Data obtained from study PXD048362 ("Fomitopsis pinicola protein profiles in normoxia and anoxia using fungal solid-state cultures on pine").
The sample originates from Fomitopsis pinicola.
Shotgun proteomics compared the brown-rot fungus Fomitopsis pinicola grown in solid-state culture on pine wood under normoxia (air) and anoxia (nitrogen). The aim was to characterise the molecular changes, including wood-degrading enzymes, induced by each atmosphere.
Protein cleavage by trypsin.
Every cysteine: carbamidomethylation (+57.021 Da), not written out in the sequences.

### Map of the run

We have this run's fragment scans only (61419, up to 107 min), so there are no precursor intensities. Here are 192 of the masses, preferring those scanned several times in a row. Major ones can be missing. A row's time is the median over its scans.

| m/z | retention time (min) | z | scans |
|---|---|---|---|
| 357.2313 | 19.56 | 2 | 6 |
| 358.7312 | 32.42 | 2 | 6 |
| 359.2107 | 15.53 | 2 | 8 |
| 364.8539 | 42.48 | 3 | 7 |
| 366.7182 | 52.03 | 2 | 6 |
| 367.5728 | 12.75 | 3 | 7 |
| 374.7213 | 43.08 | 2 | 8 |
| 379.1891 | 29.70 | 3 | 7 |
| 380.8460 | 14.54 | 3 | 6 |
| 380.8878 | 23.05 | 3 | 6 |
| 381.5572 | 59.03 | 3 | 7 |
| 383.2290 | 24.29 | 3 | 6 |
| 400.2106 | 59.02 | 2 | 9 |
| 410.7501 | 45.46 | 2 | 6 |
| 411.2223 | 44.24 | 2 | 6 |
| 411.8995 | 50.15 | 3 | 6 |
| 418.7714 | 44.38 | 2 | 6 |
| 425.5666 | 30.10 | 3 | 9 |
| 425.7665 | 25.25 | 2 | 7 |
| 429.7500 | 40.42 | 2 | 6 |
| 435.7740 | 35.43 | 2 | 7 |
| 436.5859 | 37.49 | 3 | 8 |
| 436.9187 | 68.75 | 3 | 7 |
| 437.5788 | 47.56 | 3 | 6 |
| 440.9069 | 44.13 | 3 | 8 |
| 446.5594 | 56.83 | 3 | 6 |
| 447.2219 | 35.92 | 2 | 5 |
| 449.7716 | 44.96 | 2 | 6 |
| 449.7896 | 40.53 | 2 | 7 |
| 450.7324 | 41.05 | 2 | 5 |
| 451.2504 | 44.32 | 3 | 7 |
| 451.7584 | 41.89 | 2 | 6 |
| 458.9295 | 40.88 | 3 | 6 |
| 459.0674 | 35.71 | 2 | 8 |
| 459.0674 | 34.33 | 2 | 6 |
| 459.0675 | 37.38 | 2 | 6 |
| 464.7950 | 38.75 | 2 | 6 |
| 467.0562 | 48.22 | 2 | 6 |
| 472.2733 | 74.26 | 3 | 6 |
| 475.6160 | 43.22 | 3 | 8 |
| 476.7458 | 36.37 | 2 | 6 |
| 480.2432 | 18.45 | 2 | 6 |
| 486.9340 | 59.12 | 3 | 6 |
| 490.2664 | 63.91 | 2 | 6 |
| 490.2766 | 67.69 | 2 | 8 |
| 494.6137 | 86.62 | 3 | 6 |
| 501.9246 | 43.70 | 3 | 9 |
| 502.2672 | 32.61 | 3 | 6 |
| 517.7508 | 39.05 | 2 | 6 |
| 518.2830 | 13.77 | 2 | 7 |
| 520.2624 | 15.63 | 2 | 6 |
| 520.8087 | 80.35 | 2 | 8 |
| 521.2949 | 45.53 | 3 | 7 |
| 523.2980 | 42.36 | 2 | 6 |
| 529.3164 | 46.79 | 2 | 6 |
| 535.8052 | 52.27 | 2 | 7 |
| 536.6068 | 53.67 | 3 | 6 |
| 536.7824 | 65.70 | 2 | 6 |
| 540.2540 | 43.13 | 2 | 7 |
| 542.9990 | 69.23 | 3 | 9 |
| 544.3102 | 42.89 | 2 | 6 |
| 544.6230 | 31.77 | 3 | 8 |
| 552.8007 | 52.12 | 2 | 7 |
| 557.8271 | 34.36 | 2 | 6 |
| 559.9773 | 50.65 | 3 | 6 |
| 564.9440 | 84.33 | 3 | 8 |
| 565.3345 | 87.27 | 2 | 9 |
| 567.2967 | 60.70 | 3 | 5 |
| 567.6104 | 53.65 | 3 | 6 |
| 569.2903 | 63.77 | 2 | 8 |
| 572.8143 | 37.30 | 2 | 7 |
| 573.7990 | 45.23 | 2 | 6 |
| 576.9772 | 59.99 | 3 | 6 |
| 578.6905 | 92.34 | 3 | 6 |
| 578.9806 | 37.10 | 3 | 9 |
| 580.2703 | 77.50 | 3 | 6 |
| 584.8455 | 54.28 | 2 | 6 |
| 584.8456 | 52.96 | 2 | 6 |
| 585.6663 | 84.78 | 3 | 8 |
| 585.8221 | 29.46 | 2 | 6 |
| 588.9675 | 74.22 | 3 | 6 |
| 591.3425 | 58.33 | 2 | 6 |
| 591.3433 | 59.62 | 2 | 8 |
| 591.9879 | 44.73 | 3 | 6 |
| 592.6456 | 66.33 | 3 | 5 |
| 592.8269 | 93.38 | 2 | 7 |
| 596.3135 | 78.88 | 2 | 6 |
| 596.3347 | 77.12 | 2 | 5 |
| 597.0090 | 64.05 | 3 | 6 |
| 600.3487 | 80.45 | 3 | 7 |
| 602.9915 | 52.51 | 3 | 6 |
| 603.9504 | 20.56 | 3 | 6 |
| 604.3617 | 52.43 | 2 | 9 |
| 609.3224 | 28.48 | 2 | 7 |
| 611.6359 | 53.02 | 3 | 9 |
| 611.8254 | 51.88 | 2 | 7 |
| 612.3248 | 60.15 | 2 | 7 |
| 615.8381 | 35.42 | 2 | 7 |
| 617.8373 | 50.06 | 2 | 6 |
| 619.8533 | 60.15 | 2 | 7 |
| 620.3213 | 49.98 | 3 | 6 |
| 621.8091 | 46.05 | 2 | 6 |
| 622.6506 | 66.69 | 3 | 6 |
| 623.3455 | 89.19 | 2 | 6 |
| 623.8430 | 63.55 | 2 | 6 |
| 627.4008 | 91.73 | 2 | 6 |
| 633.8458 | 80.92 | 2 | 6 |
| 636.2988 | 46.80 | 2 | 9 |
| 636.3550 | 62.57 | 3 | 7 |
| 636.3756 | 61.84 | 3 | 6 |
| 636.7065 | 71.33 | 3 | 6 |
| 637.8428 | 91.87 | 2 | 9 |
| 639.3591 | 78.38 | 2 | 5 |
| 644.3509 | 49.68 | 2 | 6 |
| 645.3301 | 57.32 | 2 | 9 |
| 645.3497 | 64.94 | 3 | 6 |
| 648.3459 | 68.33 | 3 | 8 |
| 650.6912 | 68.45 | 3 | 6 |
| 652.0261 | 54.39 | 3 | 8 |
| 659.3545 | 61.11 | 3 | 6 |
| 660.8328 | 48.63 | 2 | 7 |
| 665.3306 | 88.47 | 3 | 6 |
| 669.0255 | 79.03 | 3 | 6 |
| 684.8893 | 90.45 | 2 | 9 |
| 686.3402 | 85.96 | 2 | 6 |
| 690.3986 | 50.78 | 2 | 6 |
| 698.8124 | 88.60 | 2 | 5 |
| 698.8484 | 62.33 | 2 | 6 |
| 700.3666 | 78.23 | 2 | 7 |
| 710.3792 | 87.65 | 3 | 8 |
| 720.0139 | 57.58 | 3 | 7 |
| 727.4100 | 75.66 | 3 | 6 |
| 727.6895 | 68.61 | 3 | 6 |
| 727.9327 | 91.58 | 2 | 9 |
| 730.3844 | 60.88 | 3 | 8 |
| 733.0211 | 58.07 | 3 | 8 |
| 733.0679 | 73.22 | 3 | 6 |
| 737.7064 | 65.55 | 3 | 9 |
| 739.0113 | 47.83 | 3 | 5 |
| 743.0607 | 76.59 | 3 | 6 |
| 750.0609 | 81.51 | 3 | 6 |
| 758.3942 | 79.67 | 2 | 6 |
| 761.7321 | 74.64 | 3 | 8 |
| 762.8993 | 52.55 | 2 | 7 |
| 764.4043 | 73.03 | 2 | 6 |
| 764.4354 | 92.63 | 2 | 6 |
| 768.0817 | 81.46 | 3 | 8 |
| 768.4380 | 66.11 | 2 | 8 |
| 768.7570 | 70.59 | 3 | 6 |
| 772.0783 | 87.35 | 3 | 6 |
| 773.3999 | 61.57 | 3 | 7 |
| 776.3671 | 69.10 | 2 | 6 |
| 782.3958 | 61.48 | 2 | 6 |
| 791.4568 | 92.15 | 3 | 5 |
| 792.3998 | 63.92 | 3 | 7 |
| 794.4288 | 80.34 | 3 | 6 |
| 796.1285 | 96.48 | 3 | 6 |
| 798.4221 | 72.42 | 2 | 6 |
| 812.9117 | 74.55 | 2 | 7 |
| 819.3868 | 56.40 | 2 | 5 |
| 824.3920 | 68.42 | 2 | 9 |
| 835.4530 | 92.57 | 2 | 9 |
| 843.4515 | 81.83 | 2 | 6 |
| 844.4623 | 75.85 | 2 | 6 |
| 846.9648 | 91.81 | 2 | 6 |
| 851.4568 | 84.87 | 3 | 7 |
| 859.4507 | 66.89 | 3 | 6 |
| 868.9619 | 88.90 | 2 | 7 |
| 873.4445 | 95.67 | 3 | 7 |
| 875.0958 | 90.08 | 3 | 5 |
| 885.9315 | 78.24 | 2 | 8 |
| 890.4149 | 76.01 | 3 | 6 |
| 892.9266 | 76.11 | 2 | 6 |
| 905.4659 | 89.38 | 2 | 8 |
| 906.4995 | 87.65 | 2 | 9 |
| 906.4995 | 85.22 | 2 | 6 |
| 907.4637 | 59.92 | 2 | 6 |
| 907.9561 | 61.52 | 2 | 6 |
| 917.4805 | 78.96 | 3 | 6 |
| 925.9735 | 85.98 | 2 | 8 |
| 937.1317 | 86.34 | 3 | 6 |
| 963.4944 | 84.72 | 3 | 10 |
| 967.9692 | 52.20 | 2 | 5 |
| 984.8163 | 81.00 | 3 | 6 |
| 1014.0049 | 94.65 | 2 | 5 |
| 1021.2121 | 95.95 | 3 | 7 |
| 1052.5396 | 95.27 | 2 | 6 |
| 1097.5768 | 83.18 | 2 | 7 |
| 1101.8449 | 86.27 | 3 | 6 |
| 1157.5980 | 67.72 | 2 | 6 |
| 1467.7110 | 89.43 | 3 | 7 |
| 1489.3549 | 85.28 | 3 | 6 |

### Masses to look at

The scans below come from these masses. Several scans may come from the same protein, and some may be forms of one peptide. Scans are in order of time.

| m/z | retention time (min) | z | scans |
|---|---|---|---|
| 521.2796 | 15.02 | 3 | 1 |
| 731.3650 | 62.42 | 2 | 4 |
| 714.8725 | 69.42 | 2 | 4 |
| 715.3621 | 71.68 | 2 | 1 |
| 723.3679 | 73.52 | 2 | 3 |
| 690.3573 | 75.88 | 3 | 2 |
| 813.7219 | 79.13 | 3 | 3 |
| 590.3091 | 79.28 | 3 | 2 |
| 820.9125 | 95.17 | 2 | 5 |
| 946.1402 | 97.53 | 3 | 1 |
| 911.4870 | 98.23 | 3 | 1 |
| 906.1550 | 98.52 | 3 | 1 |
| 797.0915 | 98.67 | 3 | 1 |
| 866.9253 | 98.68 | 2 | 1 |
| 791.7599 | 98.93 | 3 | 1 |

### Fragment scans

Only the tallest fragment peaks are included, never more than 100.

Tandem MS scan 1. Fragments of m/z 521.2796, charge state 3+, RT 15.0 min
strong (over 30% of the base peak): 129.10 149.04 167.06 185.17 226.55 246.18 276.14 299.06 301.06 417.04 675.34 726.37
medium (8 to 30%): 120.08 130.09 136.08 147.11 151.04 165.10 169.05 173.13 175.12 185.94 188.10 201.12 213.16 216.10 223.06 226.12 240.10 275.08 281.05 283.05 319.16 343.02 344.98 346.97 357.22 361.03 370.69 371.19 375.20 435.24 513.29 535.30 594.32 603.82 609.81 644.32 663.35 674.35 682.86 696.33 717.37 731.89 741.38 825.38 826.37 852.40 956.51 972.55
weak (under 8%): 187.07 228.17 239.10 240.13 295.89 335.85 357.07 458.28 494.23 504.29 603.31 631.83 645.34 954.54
Proposed peptide: VISGPQKEEFKGDK (confident)
Peak identities: 120.08: imm(F) | 129.10: y1-H2O | 130.09: y1-NH3 | 147.11: y1 | 185.17: a2 | 213.16: b2 | 319.16: y3 | 357.22: b4 | 594.32: y5 | 603.31: y10++ | 631.83: y11++ | 675.34: y12++ | 731.89: y13++ | 852.40: y7

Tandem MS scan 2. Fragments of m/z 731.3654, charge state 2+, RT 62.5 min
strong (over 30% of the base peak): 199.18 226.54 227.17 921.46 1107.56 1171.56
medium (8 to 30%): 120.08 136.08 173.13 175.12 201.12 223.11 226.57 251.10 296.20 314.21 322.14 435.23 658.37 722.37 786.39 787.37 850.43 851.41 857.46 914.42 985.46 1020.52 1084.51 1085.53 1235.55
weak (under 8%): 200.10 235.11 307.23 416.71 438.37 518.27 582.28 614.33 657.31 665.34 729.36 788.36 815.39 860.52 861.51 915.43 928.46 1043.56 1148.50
Proposed peptide: IISYAQGFM(ox)LM(ox)R (confident)
Peak identities: 120.08: imm(F) | 136.08: imm(Y) | 175.12: y1 | 199.18: a2 | 227.17: b2 | 296.20: b3-H2O | 314.21: b3 | 322.14: SYA internal | 435.23: y3 | 582.28: y4 | 665.34: y5-CH4SO | 722.37: precursor-H2O++ | 850.43: y7-CH4SO | 914.42: y7 | 921.46: y8-CH4SO | 985.46: y8 | 1148.50: y9 | 1171.56: y10-CH4SO | 1235.55: y10

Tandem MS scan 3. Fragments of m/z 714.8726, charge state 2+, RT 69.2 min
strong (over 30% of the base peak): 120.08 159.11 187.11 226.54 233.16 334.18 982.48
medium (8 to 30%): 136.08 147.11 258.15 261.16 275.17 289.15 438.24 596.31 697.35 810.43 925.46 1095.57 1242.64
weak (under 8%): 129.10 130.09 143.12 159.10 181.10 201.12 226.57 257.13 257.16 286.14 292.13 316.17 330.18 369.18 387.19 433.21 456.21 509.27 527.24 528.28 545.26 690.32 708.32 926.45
Proposed peptide: SVFLGDITSAYQK (confident)
Peak identities: 120.08: imm(F) | 129.10: y1-H2O | 130.09: y1-NH3 | 136.08: imm(Y) | 147.11: y1 | 159.11: a2 | 187.11: b2 | 233.16: FL-CO internal | 257.16: y2-H2O | 258.15: y2-NH3 | 261.16: FL internal | 275.17: y2 | 286.14: LGD internal | 292.13: YQ internal | 316.17: b3-H2O | 334.18: b3 | 433.21: FLGD internal | 438.24: y3 | 509.27: y4 | 596.31: y5 | 697.35: y6 | 810.43: y7 | 925.46: y8 | 982.48: y9 | 1095.57: y10 | 1242.64: y11

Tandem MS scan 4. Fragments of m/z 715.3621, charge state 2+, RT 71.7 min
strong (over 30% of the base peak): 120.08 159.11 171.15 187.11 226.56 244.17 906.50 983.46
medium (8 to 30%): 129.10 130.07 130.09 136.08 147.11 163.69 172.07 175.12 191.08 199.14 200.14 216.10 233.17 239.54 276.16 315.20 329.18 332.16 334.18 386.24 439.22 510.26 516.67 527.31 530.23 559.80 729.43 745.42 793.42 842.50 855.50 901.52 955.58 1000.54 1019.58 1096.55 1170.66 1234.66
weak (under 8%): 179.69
Relative to scan 3, this peptide measures about 0.98 Da heavier. Recurring here: that scan's b2, b3 and y1. Shifted by that mass: scan 3's y2 to 276.16, y3 to 439.22, y4 to 510.26, y9 to 983.46, y10 to 1096.55.
Proposed peptide: SVFLGDITSAYQ(deam)K (confident)
Peak identities: 120.08: imm(F) | 129.10: y1-H2O | 130.09: y1-NH3 | 136.08: imm(Y) | 147.11: y1 | 159.11: a2 | 187.11: b2 | 276.16: y2 | 334.18: b3 | 439.22: y3 | 510.26: y4 | 793.42: y7-H2O | 983.46: y9 | 1096.55: y10

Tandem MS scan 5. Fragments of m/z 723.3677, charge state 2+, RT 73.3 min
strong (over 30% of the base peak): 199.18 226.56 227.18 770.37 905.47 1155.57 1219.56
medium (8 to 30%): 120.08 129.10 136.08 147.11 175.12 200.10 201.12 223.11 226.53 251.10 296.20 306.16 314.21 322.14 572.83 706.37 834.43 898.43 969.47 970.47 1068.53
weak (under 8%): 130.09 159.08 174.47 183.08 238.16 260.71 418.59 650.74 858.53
Compared with scan 2, the neutral mass is about 16.00 Da lighter. Recurring here: that scan's b2, b3 and y1. Moved by the same mass: scan 2's y7 to 898.43, y8 to 969.47, y10 to 1219.56.
Proposed peptide: IISYAQGFM(ox)LMR (probable) or IISYAQGFMLM(ox)R (unlikely)
Peak identities for the first candidate: 120.08: imm(F) | 136.08: imm(Y) | 175.12: y1 | 199.18: a2 | 200.10: AQ internal | 201.12: IS internal | 223.11: SY-CO internal | 227.18: b2 | 251.10: SY internal | 296.20: b3-H2O | 306.16: y2 | 314.21: b3 | 322.14: SYA internal | 706.37: y6-CH4SO | 770.37: y6 | 834.43: y7-CH4SO | 898.43: y7 | 905.47: y8-CH4SO | 969.47: y8 | 1068.53: y9-CH4SO | 1155.57: y10-CH4SO | 1219.56: y10

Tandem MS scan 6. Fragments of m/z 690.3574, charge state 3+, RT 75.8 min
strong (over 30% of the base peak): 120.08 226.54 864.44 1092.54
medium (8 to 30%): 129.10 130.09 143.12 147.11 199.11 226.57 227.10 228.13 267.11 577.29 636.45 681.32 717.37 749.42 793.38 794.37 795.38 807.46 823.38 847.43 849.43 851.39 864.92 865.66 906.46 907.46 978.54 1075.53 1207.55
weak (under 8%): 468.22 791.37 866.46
Proposed peptide: GLGLHEGEIADIFNRWNK (probable)
Peak identities: 120.08: imm(F) | 129.10: y1-H2O | 130.09: y1-NH3 | 143.12: a2 | 147.11: y1 | 228.13: b3 | 717.37: y5 | 793.38: b8 | 847.43: y6-NH3 | 864.44: y6 | 864.92: y14++ | 906.46: b9 | 1075.53: y8-NH3 | 1092.54: b11

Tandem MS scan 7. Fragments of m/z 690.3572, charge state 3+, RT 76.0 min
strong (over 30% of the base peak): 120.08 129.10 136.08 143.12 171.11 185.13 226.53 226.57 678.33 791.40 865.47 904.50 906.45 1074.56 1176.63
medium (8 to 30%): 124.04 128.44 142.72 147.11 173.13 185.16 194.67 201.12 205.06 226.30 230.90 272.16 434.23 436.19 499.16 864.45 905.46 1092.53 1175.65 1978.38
The same precursor as scan 6 and at about the same time. Shared peaks include scan 6's b11, y1 and y6.
Proposed peptide: GLGLHEGEIADIFNRWNK (probable)
Peak identities: 120.08: imm(F) | 129.10: y1-H2O | 143.12: a2 | 147.11: y1 | 171.11: b2 | 864.45: y6 | 1074.56: y8-H2O | 1092.53: b11

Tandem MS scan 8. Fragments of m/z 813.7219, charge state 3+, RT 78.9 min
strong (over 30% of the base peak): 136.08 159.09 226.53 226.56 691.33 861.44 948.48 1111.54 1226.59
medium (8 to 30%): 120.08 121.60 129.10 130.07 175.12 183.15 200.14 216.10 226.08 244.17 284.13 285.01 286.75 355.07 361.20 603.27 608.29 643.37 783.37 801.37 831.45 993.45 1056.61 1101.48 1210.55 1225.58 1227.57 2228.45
Proposed peptide: ETAKEQNWNLNYAGIAQM(ox)WR (probable)
Peak identities: 136.08: imm(Y) | 159.09: imm(W) | 175.12: y1 | 284.13: b3-H2O | 361.20: y2 | 783.37: b7-H2O | 801.37: b7 | 948.48: y8 | 1101.48: b9 | 1111.54: y9 | 1225.58: y10 | 1226.59: y10 isotope

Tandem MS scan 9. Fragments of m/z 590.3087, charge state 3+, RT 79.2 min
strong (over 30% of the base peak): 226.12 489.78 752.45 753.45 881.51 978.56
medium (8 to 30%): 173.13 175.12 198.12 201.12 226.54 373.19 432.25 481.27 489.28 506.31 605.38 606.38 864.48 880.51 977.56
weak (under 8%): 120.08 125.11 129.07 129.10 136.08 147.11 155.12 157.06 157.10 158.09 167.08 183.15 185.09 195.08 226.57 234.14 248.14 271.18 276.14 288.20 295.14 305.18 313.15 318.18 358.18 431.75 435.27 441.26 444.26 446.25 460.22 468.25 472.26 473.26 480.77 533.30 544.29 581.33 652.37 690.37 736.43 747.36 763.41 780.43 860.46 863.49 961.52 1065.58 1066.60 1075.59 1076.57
Proposed peptide: KQFIDDLEQALYASK (probable)
Peak identities: 120.08: b2-H2O++ | 129.10: y1-H2O | 136.08: imm(Y) | 147.11: y1 | 234.14: y2 | 305.18: y3 | 468.25: y4 | 581.33: y5 | 652.37: y6 | 747.36: b6 | 763.41: y7-NH3 | 780.43: y7 | 860.46: b7
Another precursor seems to contribute: LSPQFVAFLR/2 at m/z 589.34, with 175.12: y1 | 201.12: b2 | 288.20: y2 | 435.27: y3 | 506.31: y4 | 605.38: y5 | 752.45: y6 | 880.51: y7 | 977.56: y8

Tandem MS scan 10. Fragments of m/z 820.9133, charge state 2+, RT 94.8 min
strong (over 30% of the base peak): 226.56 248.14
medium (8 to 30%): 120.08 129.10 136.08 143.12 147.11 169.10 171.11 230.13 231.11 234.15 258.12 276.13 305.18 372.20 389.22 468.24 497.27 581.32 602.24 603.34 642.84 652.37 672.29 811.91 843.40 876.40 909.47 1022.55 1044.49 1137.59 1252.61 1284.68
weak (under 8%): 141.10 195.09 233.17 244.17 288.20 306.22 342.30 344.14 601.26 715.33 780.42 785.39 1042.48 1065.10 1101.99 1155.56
Relative to scan 9, this peptide measures about 128.09 Da lighter. Recurring here: scan 9's y1, y2, y3, y4, y5, y6 and y7.
Proposed peptide: QFIDDLEQALYASK (confident)
Peak identities: 120.08: imm(F) | 129.10: y1-H2O | 136.08: imm(Y) | 147.11: y1 | 234.15: y2 | 248.14: a2 | 258.12: b2-H2O | 276.13: b2 | 305.18: y3 | 344.14: IDD internal | 372.20: b3-NH3 | 389.22: b3 | 468.24: y4 | 581.32: y5 | 601.26: b5-H2O | 602.24: b5-NH3 | 652.37: y6 | 715.33: b6-NH3 | 780.42: y7 | 811.91: precursor-H2O++ | 843.40: b7-H2O | 909.47: y8 | 1022.55: y9 | 1042.48: b9-H2O | 1137.59: y10 | 1155.56: b10-H2O | 1252.61: y11

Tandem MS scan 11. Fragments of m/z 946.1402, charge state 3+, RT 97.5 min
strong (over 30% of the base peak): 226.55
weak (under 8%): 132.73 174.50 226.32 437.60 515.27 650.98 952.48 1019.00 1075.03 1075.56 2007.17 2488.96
Proposed peptide: TSGLESLLFDDFFNKAVHTAQPGWR (possible)
Peak identities: 515.27: y4 | 952.48: y8 | 1075.03: y18++

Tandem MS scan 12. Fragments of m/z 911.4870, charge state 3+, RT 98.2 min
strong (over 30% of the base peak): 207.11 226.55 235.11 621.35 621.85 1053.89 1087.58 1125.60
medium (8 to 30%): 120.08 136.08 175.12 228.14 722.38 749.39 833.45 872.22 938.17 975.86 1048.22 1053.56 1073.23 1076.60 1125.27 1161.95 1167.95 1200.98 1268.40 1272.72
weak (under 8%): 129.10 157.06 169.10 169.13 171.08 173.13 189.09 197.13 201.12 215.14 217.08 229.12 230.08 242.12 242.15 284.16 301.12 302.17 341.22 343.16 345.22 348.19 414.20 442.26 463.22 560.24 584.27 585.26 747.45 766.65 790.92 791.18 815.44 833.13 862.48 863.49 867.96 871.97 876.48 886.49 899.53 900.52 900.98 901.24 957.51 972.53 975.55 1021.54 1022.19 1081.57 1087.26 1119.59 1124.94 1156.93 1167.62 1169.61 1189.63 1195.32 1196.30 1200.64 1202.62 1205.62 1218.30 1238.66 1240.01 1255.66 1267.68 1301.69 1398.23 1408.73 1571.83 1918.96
Proposed peptide: GTGKWTAIAALDAGM(ox)PVTLIGEAVFAR (probable)
Peak identities: 120.08: imm(F) | 175.12: y1 | 749.39: y7 | 815.44: b8 | 862.48: y8 | 886.49: b9 | 957.51: b10 | 975.55: y9 | 1053.56: b11-NH3 | 1076.60: y10 | 1167.62: b12-H2O | 1238.66: b13-H2O | 1272.72: y12

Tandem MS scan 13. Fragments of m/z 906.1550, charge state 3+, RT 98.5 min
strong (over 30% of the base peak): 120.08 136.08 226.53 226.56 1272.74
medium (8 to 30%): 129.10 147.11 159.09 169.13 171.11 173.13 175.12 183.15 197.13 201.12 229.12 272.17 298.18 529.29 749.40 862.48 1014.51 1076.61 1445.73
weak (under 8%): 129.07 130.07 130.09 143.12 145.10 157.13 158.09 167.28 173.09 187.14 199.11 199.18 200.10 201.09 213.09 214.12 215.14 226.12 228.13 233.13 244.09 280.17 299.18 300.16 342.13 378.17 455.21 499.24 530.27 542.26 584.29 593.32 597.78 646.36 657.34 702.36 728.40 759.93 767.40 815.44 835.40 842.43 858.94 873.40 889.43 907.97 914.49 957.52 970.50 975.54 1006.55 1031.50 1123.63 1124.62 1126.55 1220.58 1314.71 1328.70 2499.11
Relative to scan 12, this peptide measures about 16.00 Da lighter. Recurring here: that scan's b8, b10, y1, y7, y8, y9, y10 and y12.
Proposed peptide: GTGKWTAIAALDAGMPVTLIGEAVFAR (probable)
Peak identities: 120.08: imm(F) | 158.09: y1-NH3 | 159.09: imm(W) | 175.12: y1 | 244.09: DAG internal | 280.17: PVT-H2O internal | 298.18: PVT internal | 300.16: ALD internal | 530.27: b5 | 593.32: b12++ | 657.34: b14++ | 702.36: b7 | 749.40: y7 | 815.44: b8 | 862.48: y8 | 957.52: b10 | 975.54: y9 | 1076.61: y10 | 1272.74: y12

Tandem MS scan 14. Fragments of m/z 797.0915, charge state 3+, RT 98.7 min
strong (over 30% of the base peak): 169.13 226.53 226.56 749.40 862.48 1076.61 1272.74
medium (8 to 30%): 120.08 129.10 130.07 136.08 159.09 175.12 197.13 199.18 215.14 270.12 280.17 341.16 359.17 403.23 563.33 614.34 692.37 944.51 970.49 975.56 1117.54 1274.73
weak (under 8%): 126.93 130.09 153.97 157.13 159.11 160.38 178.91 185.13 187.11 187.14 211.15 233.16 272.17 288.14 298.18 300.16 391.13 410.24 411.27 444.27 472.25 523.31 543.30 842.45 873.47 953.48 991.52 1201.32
Compared with scan 12, the neutral mass is about 343.19 Da lighter. Recurring here: that scan's y1, y7, y8, y9, y10 and y12. Moved by the same mass: that scan's b8 to 472.25 (b4 here), b9 to 543.30 (b5 here), b10 to 614.34 (b6 here).
Proposed peptide: WTAIAALDAGM(ox)PVTLIGEAVFAR (confident)
Peak identities: 120.08: imm(F) | 157.13: AI-CO internal | 159.09: imm(W) | 169.13: PV-CO internal | 175.12: y1 | 185.13: AI internal | 187.14: TL-CO internal | 197.13: PV internal | 215.14: TL internal | 270.12: b2-H2O | 280.17: PVT-H2O internal | 288.14: b2 | 298.18: PVT internal | 300.16: ALD internal | 341.16: b3-H2O | 359.17: b3 | 391.13: DAGM(ox) internal | 444.27: a4 | 472.25: b4 | 543.30: b5 | 563.33: y5 | 614.34: b6 | 692.37: y6 | 749.40: y7 | 842.45: b8 | 862.48: y8 | 970.49: b10 | 975.56: y9 | 1076.61: y10 | 1117.54: b11 | 1272.74: y12

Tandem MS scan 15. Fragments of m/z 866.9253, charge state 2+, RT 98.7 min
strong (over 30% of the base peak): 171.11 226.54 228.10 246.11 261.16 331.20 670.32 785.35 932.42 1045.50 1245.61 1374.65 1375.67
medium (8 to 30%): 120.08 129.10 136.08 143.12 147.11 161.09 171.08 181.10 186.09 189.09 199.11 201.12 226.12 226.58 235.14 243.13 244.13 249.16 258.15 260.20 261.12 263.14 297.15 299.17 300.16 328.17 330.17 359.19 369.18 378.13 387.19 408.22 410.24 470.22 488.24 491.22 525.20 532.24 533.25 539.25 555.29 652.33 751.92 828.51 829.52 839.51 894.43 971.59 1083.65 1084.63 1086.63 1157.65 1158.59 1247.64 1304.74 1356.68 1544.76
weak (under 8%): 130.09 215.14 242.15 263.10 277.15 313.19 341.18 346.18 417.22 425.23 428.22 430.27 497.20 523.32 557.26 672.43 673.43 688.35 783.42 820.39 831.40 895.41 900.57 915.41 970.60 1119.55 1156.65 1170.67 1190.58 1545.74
Proposed peptide: TSGLESLLFDDFFNK (confident)
Peak identities: 120.08: imm(F) | 129.10: y1-H2O | 130.09: y1-NH3 | 143.12: GL-CO internal | 147.11: y1 | 161.09: a2 | 171.08: b2-H2O | 171.11: GL internal | 189.09: b2 | 201.12: SL internal | 215.14: LE-CO internal | 228.10: b3-H2O | 243.13: LE internal | 244.13: y2-NH3 | 246.11: b3 | 258.15: SGL internal | 261.16: y2 | 263.10: FD internal | 330.17: LES internal | 331.20: a4 | 341.18: b4-H2O | 359.19: b4 | 378.13: FDD internal | 387.19: SGLE internal | 408.22: y3 | 470.22: b5-H2O | 488.24: b5 | 491.22: LFDD internal | 525.20: FDDF internal | 555.29: y4 | 557.26: b6-H2O | 670.32: y5 | 688.35: b7 | 783.42: b8-H2O | 785.35: y6 | 932.42: y7 | 1045.50: y8 | 1158.59: y9 | 1245.61: y10 | 1374.65: y11 | 1375.67: y11 isotope | 1544.76: y13

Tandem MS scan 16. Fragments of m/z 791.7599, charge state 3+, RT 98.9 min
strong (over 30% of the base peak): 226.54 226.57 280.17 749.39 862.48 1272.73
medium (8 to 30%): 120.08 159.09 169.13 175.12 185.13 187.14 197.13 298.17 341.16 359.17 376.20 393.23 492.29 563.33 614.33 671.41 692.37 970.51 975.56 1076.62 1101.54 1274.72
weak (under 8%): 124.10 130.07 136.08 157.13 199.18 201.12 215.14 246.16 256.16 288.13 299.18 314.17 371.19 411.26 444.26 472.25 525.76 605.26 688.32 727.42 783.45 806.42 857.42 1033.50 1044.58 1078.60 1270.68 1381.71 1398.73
Relative to scan 14, this peptide measures about 15.99 Da lighter. The peaks in common include that scan's y1, y5, y6, y7, y8, y9, y10 and y12. Shifted by that mass: that scan's b11 to 1101.54.
Proposed peptide: WTAIAALDAGMPVTLIGEAVFAR (confident)
Peak identities: 120.08: imm(F) | 157.13: AI-CO internal | 159.09: imm(W) | 169.13: PV-CO internal | 175.12: y1 | 185.13: AI internal | 187.14: TL-CO internal | 197.13: PV internal | 201.12: VT internal | 215.14: TL internal | 246.16: y2 | 256.16: AIA internal | 280.17: PVT-H2O internal | 288.13: b2 | 298.17: PVT internal | 341.16: b3-H2O | 359.17: b3 | 371.19: AALD internal | 376.20: y3-NH3 | 393.23: y3 | 411.26: PVTL internal | 444.26: a4 | 472.25: b4 | 492.29: y4 | 563.33: y5 | 614.33: b6 | 692.37: y6 | 727.42: b7 | 749.39: y7 | 862.48: y8 | 970.51: b10 | 975.56: y9 | 1076.62: y10 | 1101.54: b11 | 1272.73: y12 | 1398.73: b14

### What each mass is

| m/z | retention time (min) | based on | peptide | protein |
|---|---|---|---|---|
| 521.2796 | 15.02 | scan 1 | VISGPQKEEFKGDK | 6-phosphogluconate dehydrogenase, decarboxylating (S8G1G7) |
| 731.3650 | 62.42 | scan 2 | IISYAQGFM(ox)LM(ox)R | 6-phosphogluconate dehydrogenase, decarboxylating (S8G1G7) |
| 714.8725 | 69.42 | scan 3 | SVFLGDITSAYQK | 6-phosphogluconate dehydrogenase, decarboxylating (S8G1G7) |
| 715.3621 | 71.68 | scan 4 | SVFLGDITSAYQ(deam)K | 6-phosphogluconate dehydrogenase, decarboxylating (S8G1G7) |
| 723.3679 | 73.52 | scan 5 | IISYAQGFM(ox)LMR (site uncertain) | 6-phosphogluconate dehydrogenase, decarboxylating (S8G1G7) |
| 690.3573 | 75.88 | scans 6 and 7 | GLGLHEGEIADIFNRWNK | 6-phosphogluconate dehydrogenase, decarboxylating (S8G1G7) |
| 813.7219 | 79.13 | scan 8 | ETAKEQNWNLNYAGIAQM(ox)WR | 6-phosphogluconate dehydrogenase, decarboxylating (S8G1G7) |
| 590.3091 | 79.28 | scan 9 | KQFIDDLEQALYASK | 6-phosphogluconate dehydrogenase, decarboxylating (S8G1G7) |
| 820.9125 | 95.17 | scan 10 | QFIDDLEQALYASK | 6-phosphogluconate dehydrogenase, decarboxylating (S8G1G7) |
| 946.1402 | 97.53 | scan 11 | TSGLESLLFDDFFNKAVHTAQPGWR (uncertain) | 6-phosphogluconate dehydrogenase, decarboxylating (S8G1G7), if the peptide is right |
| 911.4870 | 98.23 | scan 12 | GTGKWTAIAALDAGM(ox)PVTLIGEAVFAR | 6-phosphogluconate dehydrogenase, decarboxylating (S8G1G7) |
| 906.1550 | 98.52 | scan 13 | GTGKWTAIAALDAGMPVTLIGEAVFAR | 6-phosphogluconate dehydrogenase, decarboxylating (S8G1G7) |
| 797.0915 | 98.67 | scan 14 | WTAIAALDAGM(ox)PVTLIGEAVFAR | 6-phosphogluconate dehydrogenase, decarboxylating (S8G1G7) |
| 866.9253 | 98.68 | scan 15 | TSGLESLLFDDFFNK | 6-phosphogluconate dehydrogenase, decarboxylating (S8G1G7) |
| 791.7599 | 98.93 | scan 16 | WTAIAALDAGMPVTLIGEAVFAR | 6-phosphogluconate dehydrogenase, decarboxylating (S8G1G7) |

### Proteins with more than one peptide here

- Scans 1, 2, 3, 4, 5, 6, 7, 8, 9, 10, 12, 13, 14, 15 and 16: 10 peptides of 6-phosphogluconate dehydrogenase, decarboxylating (FOMPIDRAFT_1021897, S8G1G7, Fomitopsis schrenkii). These scans cover residues 209-226, 263-289, 304-364 and 371-398 of its 491 residues. Scan 11 may belong here too.